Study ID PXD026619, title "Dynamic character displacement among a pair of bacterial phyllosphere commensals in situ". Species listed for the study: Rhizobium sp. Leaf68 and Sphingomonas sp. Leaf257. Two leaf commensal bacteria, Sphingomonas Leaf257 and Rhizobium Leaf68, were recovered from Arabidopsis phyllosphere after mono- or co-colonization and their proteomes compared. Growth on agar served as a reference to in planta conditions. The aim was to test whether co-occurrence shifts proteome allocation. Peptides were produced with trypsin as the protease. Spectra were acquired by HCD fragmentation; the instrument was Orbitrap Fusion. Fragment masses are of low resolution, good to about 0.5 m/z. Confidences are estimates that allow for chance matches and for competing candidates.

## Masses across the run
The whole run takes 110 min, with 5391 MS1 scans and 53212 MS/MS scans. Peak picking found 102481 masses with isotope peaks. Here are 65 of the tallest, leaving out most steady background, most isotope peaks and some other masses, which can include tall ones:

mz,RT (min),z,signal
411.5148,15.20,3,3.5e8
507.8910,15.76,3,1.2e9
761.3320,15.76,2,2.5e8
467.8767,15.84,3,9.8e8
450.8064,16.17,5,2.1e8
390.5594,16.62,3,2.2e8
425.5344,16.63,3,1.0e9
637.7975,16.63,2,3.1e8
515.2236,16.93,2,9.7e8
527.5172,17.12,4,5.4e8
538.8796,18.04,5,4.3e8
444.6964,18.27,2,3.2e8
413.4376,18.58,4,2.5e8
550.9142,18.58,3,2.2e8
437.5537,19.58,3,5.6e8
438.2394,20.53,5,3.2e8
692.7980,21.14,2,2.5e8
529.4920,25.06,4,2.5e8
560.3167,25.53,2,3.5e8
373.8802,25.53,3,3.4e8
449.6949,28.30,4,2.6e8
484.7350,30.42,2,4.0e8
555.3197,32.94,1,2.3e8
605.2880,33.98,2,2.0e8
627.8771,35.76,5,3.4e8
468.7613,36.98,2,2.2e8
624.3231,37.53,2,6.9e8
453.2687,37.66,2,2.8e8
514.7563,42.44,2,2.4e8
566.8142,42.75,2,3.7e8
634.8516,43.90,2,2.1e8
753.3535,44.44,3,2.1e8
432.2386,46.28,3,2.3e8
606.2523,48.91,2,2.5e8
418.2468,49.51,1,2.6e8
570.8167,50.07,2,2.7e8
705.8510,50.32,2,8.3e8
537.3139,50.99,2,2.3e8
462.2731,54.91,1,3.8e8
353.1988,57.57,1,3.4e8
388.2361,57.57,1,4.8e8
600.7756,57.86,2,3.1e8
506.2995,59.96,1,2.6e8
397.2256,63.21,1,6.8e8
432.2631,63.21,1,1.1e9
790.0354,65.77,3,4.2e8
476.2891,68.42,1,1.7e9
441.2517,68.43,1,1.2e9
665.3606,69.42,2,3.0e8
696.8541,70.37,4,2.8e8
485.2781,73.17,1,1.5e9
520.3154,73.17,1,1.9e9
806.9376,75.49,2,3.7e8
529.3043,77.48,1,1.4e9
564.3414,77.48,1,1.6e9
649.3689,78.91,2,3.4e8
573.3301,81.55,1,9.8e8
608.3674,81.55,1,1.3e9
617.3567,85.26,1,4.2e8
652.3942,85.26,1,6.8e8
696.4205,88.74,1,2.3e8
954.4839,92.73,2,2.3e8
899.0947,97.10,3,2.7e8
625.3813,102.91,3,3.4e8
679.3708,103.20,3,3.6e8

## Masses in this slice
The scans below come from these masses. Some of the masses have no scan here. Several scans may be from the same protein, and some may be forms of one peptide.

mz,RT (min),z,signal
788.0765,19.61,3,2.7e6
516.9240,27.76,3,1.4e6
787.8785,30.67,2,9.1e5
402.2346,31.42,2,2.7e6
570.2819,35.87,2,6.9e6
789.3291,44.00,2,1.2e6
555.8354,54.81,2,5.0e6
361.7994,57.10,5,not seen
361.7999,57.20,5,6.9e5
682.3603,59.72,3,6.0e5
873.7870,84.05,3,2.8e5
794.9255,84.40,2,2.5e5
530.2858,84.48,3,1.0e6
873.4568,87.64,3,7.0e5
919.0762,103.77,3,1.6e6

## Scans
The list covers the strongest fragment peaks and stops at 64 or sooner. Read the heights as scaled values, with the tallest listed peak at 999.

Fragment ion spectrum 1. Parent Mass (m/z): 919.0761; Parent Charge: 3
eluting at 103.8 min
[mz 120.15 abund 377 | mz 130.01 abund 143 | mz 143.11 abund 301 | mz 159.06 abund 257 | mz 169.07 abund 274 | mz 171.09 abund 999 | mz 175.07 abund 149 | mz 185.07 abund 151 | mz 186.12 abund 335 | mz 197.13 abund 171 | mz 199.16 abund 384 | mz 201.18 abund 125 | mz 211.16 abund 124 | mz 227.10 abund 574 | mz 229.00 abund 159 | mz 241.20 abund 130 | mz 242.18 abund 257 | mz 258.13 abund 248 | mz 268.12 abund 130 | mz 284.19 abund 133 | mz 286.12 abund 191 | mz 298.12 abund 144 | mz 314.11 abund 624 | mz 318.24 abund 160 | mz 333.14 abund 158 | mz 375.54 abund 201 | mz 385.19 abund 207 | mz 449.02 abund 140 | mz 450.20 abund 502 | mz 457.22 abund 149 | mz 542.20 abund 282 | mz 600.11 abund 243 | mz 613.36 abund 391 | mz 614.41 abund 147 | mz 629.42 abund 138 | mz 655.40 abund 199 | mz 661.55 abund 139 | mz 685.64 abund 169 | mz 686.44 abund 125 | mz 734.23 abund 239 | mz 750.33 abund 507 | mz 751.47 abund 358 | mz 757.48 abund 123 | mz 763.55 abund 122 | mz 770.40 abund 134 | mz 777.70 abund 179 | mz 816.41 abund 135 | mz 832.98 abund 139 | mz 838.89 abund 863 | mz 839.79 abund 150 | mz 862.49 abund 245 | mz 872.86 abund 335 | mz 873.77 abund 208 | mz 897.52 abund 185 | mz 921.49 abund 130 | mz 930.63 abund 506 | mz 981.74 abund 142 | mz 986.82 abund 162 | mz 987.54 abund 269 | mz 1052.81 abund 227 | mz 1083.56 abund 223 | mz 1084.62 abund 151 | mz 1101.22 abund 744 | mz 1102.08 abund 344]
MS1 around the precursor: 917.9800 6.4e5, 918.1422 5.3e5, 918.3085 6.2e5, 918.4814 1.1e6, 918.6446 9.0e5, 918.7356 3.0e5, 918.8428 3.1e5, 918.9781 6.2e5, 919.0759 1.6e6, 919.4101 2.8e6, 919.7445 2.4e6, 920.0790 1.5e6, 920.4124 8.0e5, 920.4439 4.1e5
Explained peaks: 120.15 is immonium F, 143.11 is a(2), 159.06 is immonium W, 171.09 is b(2), 175.07 is y(1), 197.13 is y(3)(2+), 242.18 is b(3), 450.20 is y(4), 542.20 is y(8)(2+), 613.36 is y(5), 614.41 is y(5)+i, 750.33 is y(6), 770.40 is b(15)-18(2+), 838.89 is y(21)(3+), 872.86 is y(14)(2+), 897.52 is y(7), 930.63 is y(15)(2+), 986.82 is y(16)(2+), 1083.56 is y(8), 1084.62 is y(8)+i, 1101.22 is y(18)(2+)
Assignment: VAAPESPMIDGWMGDDWFHYGAFR
Probability correct: 99%

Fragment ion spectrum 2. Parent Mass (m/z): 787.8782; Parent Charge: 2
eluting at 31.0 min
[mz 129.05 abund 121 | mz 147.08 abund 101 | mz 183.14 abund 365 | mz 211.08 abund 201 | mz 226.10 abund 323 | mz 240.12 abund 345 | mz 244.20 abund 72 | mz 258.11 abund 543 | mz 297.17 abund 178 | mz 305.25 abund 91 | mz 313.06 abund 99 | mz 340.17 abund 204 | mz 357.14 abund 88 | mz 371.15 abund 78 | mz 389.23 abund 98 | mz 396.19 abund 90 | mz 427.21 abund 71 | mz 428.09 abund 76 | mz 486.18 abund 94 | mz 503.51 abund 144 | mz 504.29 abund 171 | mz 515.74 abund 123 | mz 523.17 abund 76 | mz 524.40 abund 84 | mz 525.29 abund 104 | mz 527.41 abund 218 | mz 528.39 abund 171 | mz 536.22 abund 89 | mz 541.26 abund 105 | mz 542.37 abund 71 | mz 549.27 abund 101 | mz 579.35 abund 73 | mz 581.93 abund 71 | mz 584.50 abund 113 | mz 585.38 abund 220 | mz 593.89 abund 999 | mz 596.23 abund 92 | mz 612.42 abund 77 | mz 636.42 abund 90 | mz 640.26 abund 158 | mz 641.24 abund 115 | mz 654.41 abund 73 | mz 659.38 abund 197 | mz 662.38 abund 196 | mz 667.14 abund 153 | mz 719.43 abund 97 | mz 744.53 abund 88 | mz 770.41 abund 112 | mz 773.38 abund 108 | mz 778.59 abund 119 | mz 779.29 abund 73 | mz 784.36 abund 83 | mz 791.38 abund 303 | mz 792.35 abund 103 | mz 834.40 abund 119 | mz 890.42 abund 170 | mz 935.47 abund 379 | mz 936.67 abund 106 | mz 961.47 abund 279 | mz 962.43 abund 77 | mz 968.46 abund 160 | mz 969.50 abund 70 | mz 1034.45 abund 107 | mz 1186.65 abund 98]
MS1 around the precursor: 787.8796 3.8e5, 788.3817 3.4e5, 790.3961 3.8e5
Explained peaks: none made
Assignment: no confident match

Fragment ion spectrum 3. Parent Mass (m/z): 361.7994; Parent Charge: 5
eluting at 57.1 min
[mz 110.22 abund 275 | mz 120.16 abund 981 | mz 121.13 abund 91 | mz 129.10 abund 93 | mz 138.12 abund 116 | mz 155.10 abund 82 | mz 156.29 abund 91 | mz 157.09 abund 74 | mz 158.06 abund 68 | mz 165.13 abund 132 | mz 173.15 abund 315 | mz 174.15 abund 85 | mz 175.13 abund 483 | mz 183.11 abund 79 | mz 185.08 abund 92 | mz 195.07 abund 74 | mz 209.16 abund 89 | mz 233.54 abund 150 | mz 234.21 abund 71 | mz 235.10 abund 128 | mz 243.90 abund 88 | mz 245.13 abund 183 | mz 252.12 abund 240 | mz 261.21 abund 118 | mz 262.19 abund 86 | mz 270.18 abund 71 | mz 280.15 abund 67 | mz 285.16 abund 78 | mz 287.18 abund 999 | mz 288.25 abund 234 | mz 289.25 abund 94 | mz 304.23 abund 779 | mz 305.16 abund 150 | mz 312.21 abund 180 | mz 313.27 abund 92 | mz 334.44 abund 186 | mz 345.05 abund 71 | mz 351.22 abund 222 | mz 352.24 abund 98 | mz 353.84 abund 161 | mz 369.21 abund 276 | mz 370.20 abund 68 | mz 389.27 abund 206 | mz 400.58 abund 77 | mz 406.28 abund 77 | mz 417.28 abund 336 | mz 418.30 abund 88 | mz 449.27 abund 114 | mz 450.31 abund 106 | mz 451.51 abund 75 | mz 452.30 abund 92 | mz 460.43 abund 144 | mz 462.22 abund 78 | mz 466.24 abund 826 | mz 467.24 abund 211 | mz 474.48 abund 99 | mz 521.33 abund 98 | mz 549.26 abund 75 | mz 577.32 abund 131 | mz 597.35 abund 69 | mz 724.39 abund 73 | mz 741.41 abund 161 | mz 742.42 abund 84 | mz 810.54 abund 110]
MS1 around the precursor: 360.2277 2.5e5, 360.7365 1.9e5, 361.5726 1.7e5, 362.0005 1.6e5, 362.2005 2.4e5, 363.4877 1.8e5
Explained peaks: 110.22 is immonium H, 120.16 is immonium F, 175.13 is y(1), 185.08 is y(3)(2+), 209.16 is b(3)(2+), 287.18 is b(2)-17, 304.23 is b(2), 312.21 is y(2), 351.22 is y(3)-18, 369.21 is y(3), 370.20 is y(3)+i, 389.27 is a(3), 417.28 is b(3), 418.30 is b(3)+i, 449.27 is y(4)-17, 466.24 is y(4), 467.24 is y(4)+i, 577.32 is y(5)-17, 724.39 is y(6)-17, 741.41 is y(6), 742.42 is y(6)+i
Assignment: FRLPTVNHVFQPGHR
Probability correct: 85%

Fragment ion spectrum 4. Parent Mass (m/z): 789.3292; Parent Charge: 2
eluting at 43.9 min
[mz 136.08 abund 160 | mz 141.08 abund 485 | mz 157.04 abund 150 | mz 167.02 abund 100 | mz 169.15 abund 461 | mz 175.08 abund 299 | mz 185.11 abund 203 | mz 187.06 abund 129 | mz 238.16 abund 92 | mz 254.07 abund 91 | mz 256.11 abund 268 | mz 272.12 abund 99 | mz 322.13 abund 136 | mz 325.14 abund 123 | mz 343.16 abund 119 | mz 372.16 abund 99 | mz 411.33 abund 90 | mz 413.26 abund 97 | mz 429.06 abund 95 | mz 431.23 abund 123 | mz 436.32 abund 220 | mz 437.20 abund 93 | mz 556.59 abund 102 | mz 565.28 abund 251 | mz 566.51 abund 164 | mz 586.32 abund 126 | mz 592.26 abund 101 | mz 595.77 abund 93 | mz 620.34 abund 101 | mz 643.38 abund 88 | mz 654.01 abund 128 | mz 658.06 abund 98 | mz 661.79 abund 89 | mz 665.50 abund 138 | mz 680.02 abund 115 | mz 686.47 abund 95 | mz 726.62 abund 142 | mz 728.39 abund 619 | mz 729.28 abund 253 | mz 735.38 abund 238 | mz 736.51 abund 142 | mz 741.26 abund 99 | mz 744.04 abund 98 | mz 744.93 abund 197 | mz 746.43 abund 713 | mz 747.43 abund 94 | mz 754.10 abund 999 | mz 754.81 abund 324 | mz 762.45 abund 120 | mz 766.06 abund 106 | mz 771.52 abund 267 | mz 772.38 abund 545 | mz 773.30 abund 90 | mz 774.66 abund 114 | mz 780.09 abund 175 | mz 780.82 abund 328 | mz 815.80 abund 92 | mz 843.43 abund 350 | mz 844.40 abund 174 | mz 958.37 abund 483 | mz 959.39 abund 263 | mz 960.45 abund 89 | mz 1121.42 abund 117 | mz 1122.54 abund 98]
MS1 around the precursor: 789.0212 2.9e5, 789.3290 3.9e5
Explained peaks: 136.08 is immonium Y, 141.08 is a(2), 169.15 is b(2), 175.08 is y(1), 238.16 is b(3)-18, 256.11 is b(3), 322.13 is y(2), 325.14 is b(4)-18, 343.16 is b(4), 372.16 is a(5), 436.32 is y(3), 565.28 is y(4), 620.34 is b(7), 661.79 is y(11)(2+), 728.39 is y(5), 729.28 is y(5)+i, 735.38 is b(8), 736.51 is b(8)+i, 754.10 is y(13)(2+), 780.82 is p-18(2+), 843.43 is y(6), 844.40 is y(6)+i, 958.37 is y(7), 959.39 is y(7)+i, 1121.42 is y(8), 1122.54 is y(8)+i
Assignment: APSSGGYDDYENFR
Probability correct: 99%

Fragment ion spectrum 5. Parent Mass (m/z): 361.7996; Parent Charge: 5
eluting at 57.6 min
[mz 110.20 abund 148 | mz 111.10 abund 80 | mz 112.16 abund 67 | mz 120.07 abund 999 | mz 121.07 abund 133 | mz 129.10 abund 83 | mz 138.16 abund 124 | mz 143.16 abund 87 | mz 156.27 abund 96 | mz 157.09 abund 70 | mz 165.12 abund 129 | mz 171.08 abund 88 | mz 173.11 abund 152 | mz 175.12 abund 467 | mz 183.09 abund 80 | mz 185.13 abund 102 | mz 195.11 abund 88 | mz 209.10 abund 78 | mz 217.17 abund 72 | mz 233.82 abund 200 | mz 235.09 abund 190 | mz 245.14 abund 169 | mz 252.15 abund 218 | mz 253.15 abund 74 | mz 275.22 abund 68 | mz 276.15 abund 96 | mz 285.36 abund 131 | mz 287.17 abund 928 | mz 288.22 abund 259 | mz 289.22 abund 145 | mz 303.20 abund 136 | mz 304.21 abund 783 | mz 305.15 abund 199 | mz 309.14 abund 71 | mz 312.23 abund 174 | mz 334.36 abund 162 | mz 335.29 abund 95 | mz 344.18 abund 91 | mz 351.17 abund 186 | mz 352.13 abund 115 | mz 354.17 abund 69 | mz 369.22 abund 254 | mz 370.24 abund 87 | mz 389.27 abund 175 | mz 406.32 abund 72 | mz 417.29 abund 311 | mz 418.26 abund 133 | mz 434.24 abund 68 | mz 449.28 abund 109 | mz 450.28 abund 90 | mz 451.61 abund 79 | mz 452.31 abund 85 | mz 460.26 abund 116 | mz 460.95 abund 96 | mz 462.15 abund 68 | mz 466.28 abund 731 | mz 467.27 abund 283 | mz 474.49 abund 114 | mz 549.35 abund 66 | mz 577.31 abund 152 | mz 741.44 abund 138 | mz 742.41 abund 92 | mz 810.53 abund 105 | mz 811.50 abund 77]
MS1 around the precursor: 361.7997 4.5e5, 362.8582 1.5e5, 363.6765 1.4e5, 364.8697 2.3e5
Same precursor as scan 3 and at about the same time. Recurring here: scan 3's b(3), b(3)(2+), y(1), y(2), y(3), y(3)(2+), y(4) and y(6).
Explained peaks: 110.20 is immonium H, 120.07 is immonium F, 175.12 is y(1), 185.13 is y(3)(2+), 209.10 is b(3)(2+), 233.82 is y(4)(2+), 276.15 is a(2), 287.17 is b(2)-17, 304.21 is b(2), 312.23 is y(2), 351.17 is y(3)-18, 369.22 is y(3), 370.24 is y(3)+i, 389.27 is a(3), 417.29 is b(3), 449.28 is y(4)-17, 466.28 is y(4), 467.27 is y(4)+i, 577.31 is y(5)-17, 741.44 is y(6), 810.53 is b(7)-18
Assignment: FRLPTVNHVFQPGHR
Probability correct: 85%

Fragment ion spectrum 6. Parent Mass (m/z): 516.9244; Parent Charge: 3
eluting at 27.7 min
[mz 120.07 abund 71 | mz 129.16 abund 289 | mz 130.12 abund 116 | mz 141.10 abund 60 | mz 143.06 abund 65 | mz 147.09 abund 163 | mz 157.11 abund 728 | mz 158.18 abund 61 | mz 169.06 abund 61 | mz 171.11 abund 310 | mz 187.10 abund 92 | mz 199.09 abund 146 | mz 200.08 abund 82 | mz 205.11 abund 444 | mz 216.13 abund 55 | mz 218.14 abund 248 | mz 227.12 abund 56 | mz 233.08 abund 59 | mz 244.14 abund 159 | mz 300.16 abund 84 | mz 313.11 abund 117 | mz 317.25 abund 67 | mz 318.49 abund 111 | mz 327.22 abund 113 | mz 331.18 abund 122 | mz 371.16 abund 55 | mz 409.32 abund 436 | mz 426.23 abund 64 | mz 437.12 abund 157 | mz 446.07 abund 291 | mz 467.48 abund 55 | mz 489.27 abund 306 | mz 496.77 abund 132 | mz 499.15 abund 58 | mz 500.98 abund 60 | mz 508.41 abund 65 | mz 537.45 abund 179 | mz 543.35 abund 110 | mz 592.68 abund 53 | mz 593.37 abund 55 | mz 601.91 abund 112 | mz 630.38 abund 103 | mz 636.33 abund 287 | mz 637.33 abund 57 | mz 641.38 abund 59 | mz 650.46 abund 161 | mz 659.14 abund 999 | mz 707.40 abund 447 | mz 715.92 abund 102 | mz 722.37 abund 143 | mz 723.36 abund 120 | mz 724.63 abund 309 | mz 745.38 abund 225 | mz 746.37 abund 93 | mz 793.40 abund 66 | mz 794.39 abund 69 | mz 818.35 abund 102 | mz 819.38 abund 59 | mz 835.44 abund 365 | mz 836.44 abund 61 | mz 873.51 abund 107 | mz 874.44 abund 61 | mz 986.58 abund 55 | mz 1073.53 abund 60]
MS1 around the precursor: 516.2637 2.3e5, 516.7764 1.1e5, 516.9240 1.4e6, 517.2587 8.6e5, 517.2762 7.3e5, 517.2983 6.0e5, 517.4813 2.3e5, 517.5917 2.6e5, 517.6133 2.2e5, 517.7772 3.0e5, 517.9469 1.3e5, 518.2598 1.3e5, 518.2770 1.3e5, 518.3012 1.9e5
Explained peaks: 129.16 is y(1)-18, 147.09 is y(1), 205.11 is a(2), 218.14 is y(2), 233.08 is b(2), 300.16 is y(3)-17, 317.25 is y(3), 437.12 is y(8)(2+), 446.07 is y(4), 537.45 is y(10)(2+), 543.35 is y(5), 601.91 is y(11)(2+), 630.38 is y(6), 659.14 is y(12)(2+), 724.63 is y(13)(2+), 745.38 is y(7), 746.37 is y(7)+i, 873.51 is y(8), 874.44 is y(8)+i, 986.58 is y(9), 1073.53 is y(10)
Assignment: TMNESLKDSPEVAK
Probability correct: 99%

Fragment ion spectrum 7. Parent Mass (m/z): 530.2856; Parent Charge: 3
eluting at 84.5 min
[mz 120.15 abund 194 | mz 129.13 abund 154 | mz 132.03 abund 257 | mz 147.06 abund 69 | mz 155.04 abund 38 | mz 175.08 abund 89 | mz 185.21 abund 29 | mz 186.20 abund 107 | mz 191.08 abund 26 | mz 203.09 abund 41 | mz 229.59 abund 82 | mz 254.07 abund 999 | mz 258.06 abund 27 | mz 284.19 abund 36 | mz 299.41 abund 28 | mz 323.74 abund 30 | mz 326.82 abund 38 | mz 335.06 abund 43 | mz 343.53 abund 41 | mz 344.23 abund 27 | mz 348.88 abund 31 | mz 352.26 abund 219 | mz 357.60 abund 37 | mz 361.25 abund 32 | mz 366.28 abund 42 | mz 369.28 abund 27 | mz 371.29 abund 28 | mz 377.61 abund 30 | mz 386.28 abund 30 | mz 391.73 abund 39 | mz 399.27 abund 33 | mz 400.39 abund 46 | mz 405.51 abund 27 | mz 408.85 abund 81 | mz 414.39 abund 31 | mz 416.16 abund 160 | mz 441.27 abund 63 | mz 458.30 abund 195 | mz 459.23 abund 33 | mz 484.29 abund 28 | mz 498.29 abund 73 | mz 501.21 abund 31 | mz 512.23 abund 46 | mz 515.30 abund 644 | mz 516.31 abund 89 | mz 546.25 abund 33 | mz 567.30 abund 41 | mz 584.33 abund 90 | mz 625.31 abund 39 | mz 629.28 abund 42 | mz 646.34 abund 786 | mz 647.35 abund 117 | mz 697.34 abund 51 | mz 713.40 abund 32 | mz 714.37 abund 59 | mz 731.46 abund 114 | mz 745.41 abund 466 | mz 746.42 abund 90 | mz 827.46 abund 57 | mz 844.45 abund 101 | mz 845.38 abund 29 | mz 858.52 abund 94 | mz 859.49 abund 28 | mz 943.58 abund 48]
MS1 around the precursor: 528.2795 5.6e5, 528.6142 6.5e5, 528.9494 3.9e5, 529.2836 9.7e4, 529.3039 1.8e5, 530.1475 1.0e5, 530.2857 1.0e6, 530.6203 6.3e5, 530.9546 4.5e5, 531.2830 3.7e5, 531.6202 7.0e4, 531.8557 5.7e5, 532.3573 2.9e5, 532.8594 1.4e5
Explained peaks: 120.15 is immonium F, 175.08 is y(1), 186.20 is b(2), 229.59 is y(3)(2+), 344.23 is y(2)-17, 361.25 is y(2), 366.28 is b(7)(2+), 441.27 is y(3)-17, 458.30 is y(3), 459.23 is y(3)+i, 498.29 is y(4)-17, 515.30 is y(4), 516.31 is y(4)+i, 567.30 is b(6)-17, 584.33 is b(6), 629.28 is y(5)-17, 646.34 is y(5), 647.35 is y(5)+i, 713.40 is b(7)-18, 714.37 is b(7)-17, 731.46 is b(7), 745.41 is y(6), 746.42 is y(6)+i, 827.46 is b(8)-17, 844.45 is b(8), 845.38 is b(8)+i, 858.52 is y(7), 859.49 is y(7)+i, 943.58 is b(9)
Assignment: GKLGNNFLVMGPWR
Probability correct: 99%

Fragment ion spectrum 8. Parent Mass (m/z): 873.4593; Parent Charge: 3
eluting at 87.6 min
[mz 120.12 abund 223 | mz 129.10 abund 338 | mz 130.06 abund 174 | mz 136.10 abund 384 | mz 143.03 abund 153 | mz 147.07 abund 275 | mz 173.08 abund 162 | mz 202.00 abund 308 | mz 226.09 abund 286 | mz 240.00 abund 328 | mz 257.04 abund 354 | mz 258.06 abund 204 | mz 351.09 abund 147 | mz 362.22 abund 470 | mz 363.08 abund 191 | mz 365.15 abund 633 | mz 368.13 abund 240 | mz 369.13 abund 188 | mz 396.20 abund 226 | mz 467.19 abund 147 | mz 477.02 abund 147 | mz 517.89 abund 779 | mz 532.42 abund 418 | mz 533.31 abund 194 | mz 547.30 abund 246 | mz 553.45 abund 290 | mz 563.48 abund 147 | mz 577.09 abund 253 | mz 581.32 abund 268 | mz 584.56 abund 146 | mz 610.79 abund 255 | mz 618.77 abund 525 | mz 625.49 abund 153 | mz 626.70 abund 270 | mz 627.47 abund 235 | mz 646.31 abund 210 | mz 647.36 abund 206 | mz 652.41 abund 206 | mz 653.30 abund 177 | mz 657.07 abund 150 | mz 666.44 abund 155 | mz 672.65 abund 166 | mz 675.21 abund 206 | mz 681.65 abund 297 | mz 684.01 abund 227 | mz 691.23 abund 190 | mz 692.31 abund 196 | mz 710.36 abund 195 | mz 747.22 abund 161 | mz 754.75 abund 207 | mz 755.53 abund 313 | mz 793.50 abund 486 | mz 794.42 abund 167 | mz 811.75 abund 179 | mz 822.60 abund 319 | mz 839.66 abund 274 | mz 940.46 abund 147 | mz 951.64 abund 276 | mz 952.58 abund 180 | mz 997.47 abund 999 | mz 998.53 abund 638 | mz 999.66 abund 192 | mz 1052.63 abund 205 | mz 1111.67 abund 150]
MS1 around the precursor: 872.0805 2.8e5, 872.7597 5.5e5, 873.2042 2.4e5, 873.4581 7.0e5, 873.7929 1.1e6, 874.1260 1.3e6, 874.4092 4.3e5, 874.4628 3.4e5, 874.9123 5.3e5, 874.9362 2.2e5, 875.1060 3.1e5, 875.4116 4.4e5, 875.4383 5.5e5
Explained peaks: 120.12 is immonium F, 129.10 is y(1)-18 or b(3)(2+), 143.03 is b(2), 147.07 is y(1), 257.04 is b(3), 362.22 is y(3), 368.13 is b(4)-17, 532.42 is y(5), 533.31 is y(5)+i, 553.45 is b(12)-18(2+) or a(6), 581.32 is b(6), 626.70 is b(13)(2+), 646.31 is y(6), 652.41 is b(7), 684.01 is y(12)(2+), 691.23 is b(14)(2+) or b(8)-18, 692.31 is b(8)-17, 754.75 is b(15)(2+), 793.50 is y(7), 794.42 is y(7)+i, 811.75 is b(16)(2+), 822.60 is b(9), 940.46 is y(8), 951.64 is b(10), 952.58 is b(10)+i, 997.47 is y(9), 998.53 is y(9)+i, 1052.63 is b(11)
Assignment: AANKPVAGLETAEQQIGFFNGLSQK
Probability correct: 99%

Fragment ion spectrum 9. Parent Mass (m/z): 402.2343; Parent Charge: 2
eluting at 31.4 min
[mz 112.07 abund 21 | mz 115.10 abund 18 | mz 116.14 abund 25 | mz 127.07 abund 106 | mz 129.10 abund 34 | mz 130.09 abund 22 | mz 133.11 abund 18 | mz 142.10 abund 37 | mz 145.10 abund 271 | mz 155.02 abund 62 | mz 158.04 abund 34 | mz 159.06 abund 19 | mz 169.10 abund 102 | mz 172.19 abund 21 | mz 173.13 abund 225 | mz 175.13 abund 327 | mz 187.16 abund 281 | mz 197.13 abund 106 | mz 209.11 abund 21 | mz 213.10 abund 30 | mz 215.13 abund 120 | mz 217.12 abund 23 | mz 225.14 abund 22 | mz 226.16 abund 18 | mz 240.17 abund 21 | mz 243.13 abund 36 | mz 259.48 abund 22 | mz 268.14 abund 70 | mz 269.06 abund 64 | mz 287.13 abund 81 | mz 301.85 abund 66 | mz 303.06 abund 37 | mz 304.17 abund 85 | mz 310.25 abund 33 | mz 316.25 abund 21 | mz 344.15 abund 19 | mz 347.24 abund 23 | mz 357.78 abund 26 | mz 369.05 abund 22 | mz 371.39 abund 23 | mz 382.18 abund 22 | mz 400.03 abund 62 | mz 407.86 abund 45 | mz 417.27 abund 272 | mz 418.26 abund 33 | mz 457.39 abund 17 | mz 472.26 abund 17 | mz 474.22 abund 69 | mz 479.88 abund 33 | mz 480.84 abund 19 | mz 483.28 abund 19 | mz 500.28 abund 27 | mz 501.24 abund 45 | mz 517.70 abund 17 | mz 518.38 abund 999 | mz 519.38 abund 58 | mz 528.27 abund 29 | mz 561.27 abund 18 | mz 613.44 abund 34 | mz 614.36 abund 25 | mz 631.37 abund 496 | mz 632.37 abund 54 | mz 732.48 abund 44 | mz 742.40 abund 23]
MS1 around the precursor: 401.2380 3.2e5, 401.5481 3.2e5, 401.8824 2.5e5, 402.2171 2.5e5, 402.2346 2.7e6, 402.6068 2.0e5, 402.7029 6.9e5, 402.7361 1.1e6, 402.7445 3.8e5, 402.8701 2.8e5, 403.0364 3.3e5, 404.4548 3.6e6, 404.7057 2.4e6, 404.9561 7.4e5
Explained peaks: 145.10 is a(2), 155.02 is b(2)-18, 173.13 is b(2), 175.13 is y(1), 268.14 is b(3)-18, 287.13 is y(2)-17, 304.17 is y(2), 316.25 is y(5)(2+), 417.27 is y(3), 418.26 is y(3)+i, 518.38 is y(4), 519.38 is y(4)+i, 613.44 is y(5)-18, 631.37 is y(5), 632.37 is y(5)+i, 732.48 is y(6)
Assignment: ATITLER
Probability correct: 98%

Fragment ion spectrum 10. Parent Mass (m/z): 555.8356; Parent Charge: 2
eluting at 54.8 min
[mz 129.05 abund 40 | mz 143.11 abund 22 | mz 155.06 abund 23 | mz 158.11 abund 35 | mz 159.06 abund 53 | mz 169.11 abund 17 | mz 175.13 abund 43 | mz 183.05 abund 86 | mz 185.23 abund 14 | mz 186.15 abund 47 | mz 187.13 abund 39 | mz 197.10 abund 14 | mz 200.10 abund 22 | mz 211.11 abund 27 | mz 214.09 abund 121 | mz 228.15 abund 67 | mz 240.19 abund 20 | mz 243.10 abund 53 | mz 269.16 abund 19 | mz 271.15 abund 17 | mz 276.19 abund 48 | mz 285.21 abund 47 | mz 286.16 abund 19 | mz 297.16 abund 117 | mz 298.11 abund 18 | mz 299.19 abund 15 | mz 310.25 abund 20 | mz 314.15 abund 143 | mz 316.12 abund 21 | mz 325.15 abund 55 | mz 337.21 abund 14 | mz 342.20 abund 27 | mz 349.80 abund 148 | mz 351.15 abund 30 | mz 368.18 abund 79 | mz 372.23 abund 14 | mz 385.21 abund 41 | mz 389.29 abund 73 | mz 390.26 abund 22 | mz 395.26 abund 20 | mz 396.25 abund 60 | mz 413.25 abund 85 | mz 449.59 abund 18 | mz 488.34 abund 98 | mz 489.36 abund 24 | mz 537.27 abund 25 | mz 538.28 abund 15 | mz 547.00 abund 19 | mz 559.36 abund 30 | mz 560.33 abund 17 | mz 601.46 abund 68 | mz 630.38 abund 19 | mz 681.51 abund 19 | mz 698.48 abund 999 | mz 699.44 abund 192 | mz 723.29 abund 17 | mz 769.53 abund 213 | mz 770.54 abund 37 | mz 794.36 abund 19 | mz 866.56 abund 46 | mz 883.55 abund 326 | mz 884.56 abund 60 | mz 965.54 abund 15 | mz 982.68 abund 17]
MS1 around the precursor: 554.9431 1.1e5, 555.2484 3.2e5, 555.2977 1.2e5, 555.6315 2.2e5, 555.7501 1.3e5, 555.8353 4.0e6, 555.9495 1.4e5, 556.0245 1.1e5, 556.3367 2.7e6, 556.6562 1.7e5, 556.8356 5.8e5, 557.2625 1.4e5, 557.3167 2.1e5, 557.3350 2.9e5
Explained peaks: 129.05 is b(2), 158.11 is y(1)-17, 175.13 is y(1), 200.10 is a(3), 211.11 is b(3)-17, 228.15 is b(3), 276.19 is y(2), 314.15 is a(4), 325.15 is b(4)-17, 342.20 is b(4), 349.80 is y(6)(2+), 389.29 is y(3), 390.26 is y(3)+i, 396.25 is b(5)-17, 413.25 is b(5), 488.34 is y(4), 489.36 is y(4)+i, 601.46 is y(5), 698.48 is y(6), 699.44 is y(6)+i, 769.53 is y(7), 770.54 is y(7)+i, 866.56 is y(8)-17, 883.55 is y(8), 884.56 is y(8)+i
Assignment: GAVNAPIVLTR
Probability correct: 99%

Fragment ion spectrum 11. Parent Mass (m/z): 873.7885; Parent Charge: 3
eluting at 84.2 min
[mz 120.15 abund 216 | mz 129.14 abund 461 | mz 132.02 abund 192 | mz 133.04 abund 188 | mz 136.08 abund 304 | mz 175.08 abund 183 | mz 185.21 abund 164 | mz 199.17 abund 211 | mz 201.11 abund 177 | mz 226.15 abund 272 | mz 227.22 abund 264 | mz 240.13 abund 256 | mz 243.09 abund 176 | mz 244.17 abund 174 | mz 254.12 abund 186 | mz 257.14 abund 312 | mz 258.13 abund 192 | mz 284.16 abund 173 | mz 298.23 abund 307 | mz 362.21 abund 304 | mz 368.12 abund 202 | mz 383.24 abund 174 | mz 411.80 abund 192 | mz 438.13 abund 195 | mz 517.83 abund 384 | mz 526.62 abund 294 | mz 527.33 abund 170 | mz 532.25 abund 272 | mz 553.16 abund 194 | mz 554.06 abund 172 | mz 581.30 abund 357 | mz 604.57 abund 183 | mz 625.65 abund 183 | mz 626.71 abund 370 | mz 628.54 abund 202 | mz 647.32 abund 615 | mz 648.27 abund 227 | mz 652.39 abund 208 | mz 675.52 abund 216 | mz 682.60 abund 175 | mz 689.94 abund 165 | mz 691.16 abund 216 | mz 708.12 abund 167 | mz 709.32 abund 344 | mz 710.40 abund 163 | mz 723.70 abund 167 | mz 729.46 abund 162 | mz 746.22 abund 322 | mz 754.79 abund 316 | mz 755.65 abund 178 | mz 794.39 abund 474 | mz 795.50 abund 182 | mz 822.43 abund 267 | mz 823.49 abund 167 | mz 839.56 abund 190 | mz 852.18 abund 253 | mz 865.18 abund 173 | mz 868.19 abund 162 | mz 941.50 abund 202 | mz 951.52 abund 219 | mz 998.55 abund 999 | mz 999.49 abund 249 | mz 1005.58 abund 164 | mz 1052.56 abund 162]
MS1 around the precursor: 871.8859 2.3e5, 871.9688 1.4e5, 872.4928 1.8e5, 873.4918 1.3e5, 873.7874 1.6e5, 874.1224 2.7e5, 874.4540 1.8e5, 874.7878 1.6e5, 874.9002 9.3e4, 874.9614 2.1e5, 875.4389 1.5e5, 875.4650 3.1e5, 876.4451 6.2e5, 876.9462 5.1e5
Against scan 8, this peptide measures about 0.99 Da heavier. The peaks in common include that scan's b(7), b(9), b(10), b(11), b(13)(2+), b(15)(2+), y(3) and y(5).
Explained peaks: 120.15 is immonium F, 129.14 is y(1)-18, 240.13 is b(3)-17, 257.14 is b(3), 362.21 is y(3), 411.80 is b(9)(2+), 532.25 is y(5), 581.30 is b(6), 626.71 is b(13)(2+), 647.32 is y(6), 648.27 is y(6)+i, 652.39 is b(7), 675.52 is y(12)-18(2+), 691.16 is b(14)(2+), 709.32 is b(8), 710.40 is b(8)+i, 754.79 is b(15)(2+), 794.39 is y(7), 795.50 is y(7)+i, 822.43 is b(9), 823.49 is b(9)+i, 941.50 is y(8), 951.52 is b(10), 998.55 is y(9), 999.49 is y(9)+i, 1052.56 is b(11)
Assignment: AANKPVAGLETAEQQIGFFN(deam)GLSQK
Probability correct: 98%

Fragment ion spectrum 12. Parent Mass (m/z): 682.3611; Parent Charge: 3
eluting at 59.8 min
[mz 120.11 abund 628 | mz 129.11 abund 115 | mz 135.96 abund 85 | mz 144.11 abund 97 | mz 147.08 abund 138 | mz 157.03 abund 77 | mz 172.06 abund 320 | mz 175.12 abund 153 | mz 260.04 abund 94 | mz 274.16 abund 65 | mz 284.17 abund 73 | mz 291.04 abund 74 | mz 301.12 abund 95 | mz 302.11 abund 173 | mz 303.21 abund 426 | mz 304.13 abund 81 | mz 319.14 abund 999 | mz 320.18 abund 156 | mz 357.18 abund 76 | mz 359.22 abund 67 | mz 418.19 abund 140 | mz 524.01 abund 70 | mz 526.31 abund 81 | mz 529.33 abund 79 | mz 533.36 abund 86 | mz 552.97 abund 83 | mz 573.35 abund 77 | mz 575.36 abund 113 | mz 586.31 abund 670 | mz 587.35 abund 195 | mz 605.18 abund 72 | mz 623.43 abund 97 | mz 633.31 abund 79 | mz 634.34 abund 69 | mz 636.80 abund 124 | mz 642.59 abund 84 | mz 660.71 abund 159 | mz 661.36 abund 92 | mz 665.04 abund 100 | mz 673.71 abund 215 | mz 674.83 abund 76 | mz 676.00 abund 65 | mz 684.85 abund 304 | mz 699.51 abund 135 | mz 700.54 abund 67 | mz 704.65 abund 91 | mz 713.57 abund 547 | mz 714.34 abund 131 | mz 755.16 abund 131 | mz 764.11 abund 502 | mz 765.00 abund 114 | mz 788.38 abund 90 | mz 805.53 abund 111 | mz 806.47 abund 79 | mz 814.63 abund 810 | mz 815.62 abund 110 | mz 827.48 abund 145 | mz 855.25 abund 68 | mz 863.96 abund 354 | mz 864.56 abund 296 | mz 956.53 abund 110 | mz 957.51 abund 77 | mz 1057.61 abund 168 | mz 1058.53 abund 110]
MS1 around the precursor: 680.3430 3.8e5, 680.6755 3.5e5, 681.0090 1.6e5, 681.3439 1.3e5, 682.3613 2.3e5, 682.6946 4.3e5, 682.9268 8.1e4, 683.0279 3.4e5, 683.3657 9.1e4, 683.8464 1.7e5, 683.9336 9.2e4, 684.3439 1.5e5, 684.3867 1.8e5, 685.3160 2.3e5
Explained peaks: 120.11 is immonium F, 144.11 is a(2), 157.03 is y(1)-18, 172.06 is b(2), 175.12 is y(1), 301.12 is b(3)-18, 302.11 is b(3)-17, 303.21 is y(2), 319.14 is b(3), 418.19 is y(3) or b(4), 529.33 is y(9)(2+), 586.31 is y(5), 587.35 is y(5)+i, 636.80 is y(11)(2+), 665.04 is b(13)-18(2+), 673.71 is b(13)(2+), 684.85 is y(12)(2+), 699.51 is y(6), 700.54 is y(6)+i, 713.57 is y(13)(2+), 764.11 is y(14)(2+), 805.53 is b(16)-18(2+) or y(15)-18(2+), 814.63 is y(15)(2+) or b(16)(2+), 827.48 is y(7), 863.96 is y(16)(2+), 956.53 is y(8), 957.51 is y(8)+i, 1057.61 is y(9), 1058.53 is y(9)+i
Assignment: NGFVTTGPTLTEQLPADKR
Probability correct: 99%

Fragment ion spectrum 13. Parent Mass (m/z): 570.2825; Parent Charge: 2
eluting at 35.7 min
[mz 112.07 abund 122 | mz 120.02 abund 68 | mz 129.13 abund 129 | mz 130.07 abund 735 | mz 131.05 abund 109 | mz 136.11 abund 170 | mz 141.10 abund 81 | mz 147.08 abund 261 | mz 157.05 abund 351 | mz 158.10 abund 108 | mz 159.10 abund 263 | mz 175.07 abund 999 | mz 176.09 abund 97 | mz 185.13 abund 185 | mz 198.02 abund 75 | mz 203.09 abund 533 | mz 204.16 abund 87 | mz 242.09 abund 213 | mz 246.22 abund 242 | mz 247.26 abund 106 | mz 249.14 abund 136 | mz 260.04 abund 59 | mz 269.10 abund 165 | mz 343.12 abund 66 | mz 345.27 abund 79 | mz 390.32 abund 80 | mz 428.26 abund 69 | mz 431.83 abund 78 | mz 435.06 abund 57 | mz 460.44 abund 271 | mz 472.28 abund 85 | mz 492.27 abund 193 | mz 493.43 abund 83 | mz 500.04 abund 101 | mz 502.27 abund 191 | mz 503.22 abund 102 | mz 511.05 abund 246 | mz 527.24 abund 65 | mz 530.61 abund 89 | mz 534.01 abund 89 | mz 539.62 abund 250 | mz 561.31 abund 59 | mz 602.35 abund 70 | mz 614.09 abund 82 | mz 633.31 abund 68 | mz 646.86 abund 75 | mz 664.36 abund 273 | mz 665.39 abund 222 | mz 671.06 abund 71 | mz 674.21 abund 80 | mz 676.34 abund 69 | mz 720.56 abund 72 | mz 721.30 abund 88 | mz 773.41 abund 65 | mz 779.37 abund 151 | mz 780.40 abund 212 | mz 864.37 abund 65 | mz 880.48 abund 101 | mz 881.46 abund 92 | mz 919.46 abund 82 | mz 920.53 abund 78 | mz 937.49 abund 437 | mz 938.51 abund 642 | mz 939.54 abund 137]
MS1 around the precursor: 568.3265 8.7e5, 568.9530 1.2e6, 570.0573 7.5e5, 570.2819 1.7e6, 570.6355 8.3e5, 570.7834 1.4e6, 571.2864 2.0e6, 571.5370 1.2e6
Explained peaks: 120.02 is immonium F, 129.13 is y(1)-18, 130.07 is y(1)-17, 147.08 is y(1), 175.07 is a(2), 185.13 is b(2)-18, 203.09 is b(2), 242.09 is b(3)-18, 246.22 is y(2), 260.04 is b(3), 343.12 is b(4)-18, 345.27 is y(3), 390.32 is y(7)(2+), 431.83 is y(8)-18(2+), 492.27 is y(4), 493.43 is y(4)+i, 561.31 is p-18(2+), 664.36 is y(6), 779.37 is y(7), 880.48 is y(8), 919.46 is y(9)-18, 937.49 is y(9)
Assignment: TTGTDGDFVVK
Probability correct: 99%

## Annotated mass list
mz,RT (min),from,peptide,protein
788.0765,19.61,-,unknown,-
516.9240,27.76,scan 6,TMNESLKDSPEVAK,Polysaccharide biosynthesis protein GumN (A0A147IJF3)
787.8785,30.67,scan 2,unknown,-
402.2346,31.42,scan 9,ATITLER,CocE/NonD family hydrolase (A0A7Y7UNR9)
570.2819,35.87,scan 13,TTGTDGDFVVK,CocE/NonD family hydrolase (A0A7Y7UNR9)
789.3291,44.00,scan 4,APSSGGYDDYENFR,CocE/NonD family hydrolase (A0A7Y7UNR9)
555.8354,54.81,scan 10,GAVNAPIVLTR,CocE/NonD family hydrolase (A0A7Y7UNR9)
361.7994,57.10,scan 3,FRLPTVNHVFQPGHR,CocE/NonD family hydrolase (A0A7Y7UNR9)
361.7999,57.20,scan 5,FRLPTVNHVFQPGHR,CocE/NonD family hydrolase (A0A7Y7UNR9)
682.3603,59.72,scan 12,NGFVTTGPTLTEQLPADKR,Polysaccharide biosynthesis protein GumN (A0A147IJF3)
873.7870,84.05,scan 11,AANKPVAGLETAEQQIGFFN(deam)GLSQK,Polysaccharide biosynthesis protein GumN (A0A147IJF3)
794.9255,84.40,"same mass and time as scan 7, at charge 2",GKLGNNFLVMGPWR,CocE/NonD family hydrolase (A0A7Y7UNR9)
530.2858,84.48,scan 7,GKLGNNFLVMGPWR,CocE/NonD family hydrolase (A0A7Y7UNR9)
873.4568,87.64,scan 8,AANKPVAGLETAEQQIGFFNGLSQK,Polysaccharide biosynthesis protein GumN (A0A147IJF3)
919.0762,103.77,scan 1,VAAPESPMIDGWMGDDWFHYGAFR,CocE/NonD family hydrolase (A0A7Y7UNR9)

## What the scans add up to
- Scans 1, 3, 4, 5, 7, 9, 10 and 13: 7 peptides of CocE/NonD family hydrolase (HKX05_01720, A0A7Y7UNR9, Sphingomonas sanguinis). These scans cover residues 81-91, 207-230, 249-262, 338-351, 515-525, 576-590 and 625-631 of its 654 residues.
- Scans 6, 8, 11 and 12: 3 peptides of Polysaccharide biosynthesis protein GumN (SB4_18325, A0A147IJF3, Sphingomonas sanguinis). These scans cover residues 96-114, 169-193 and 231-244 of its 299 residues.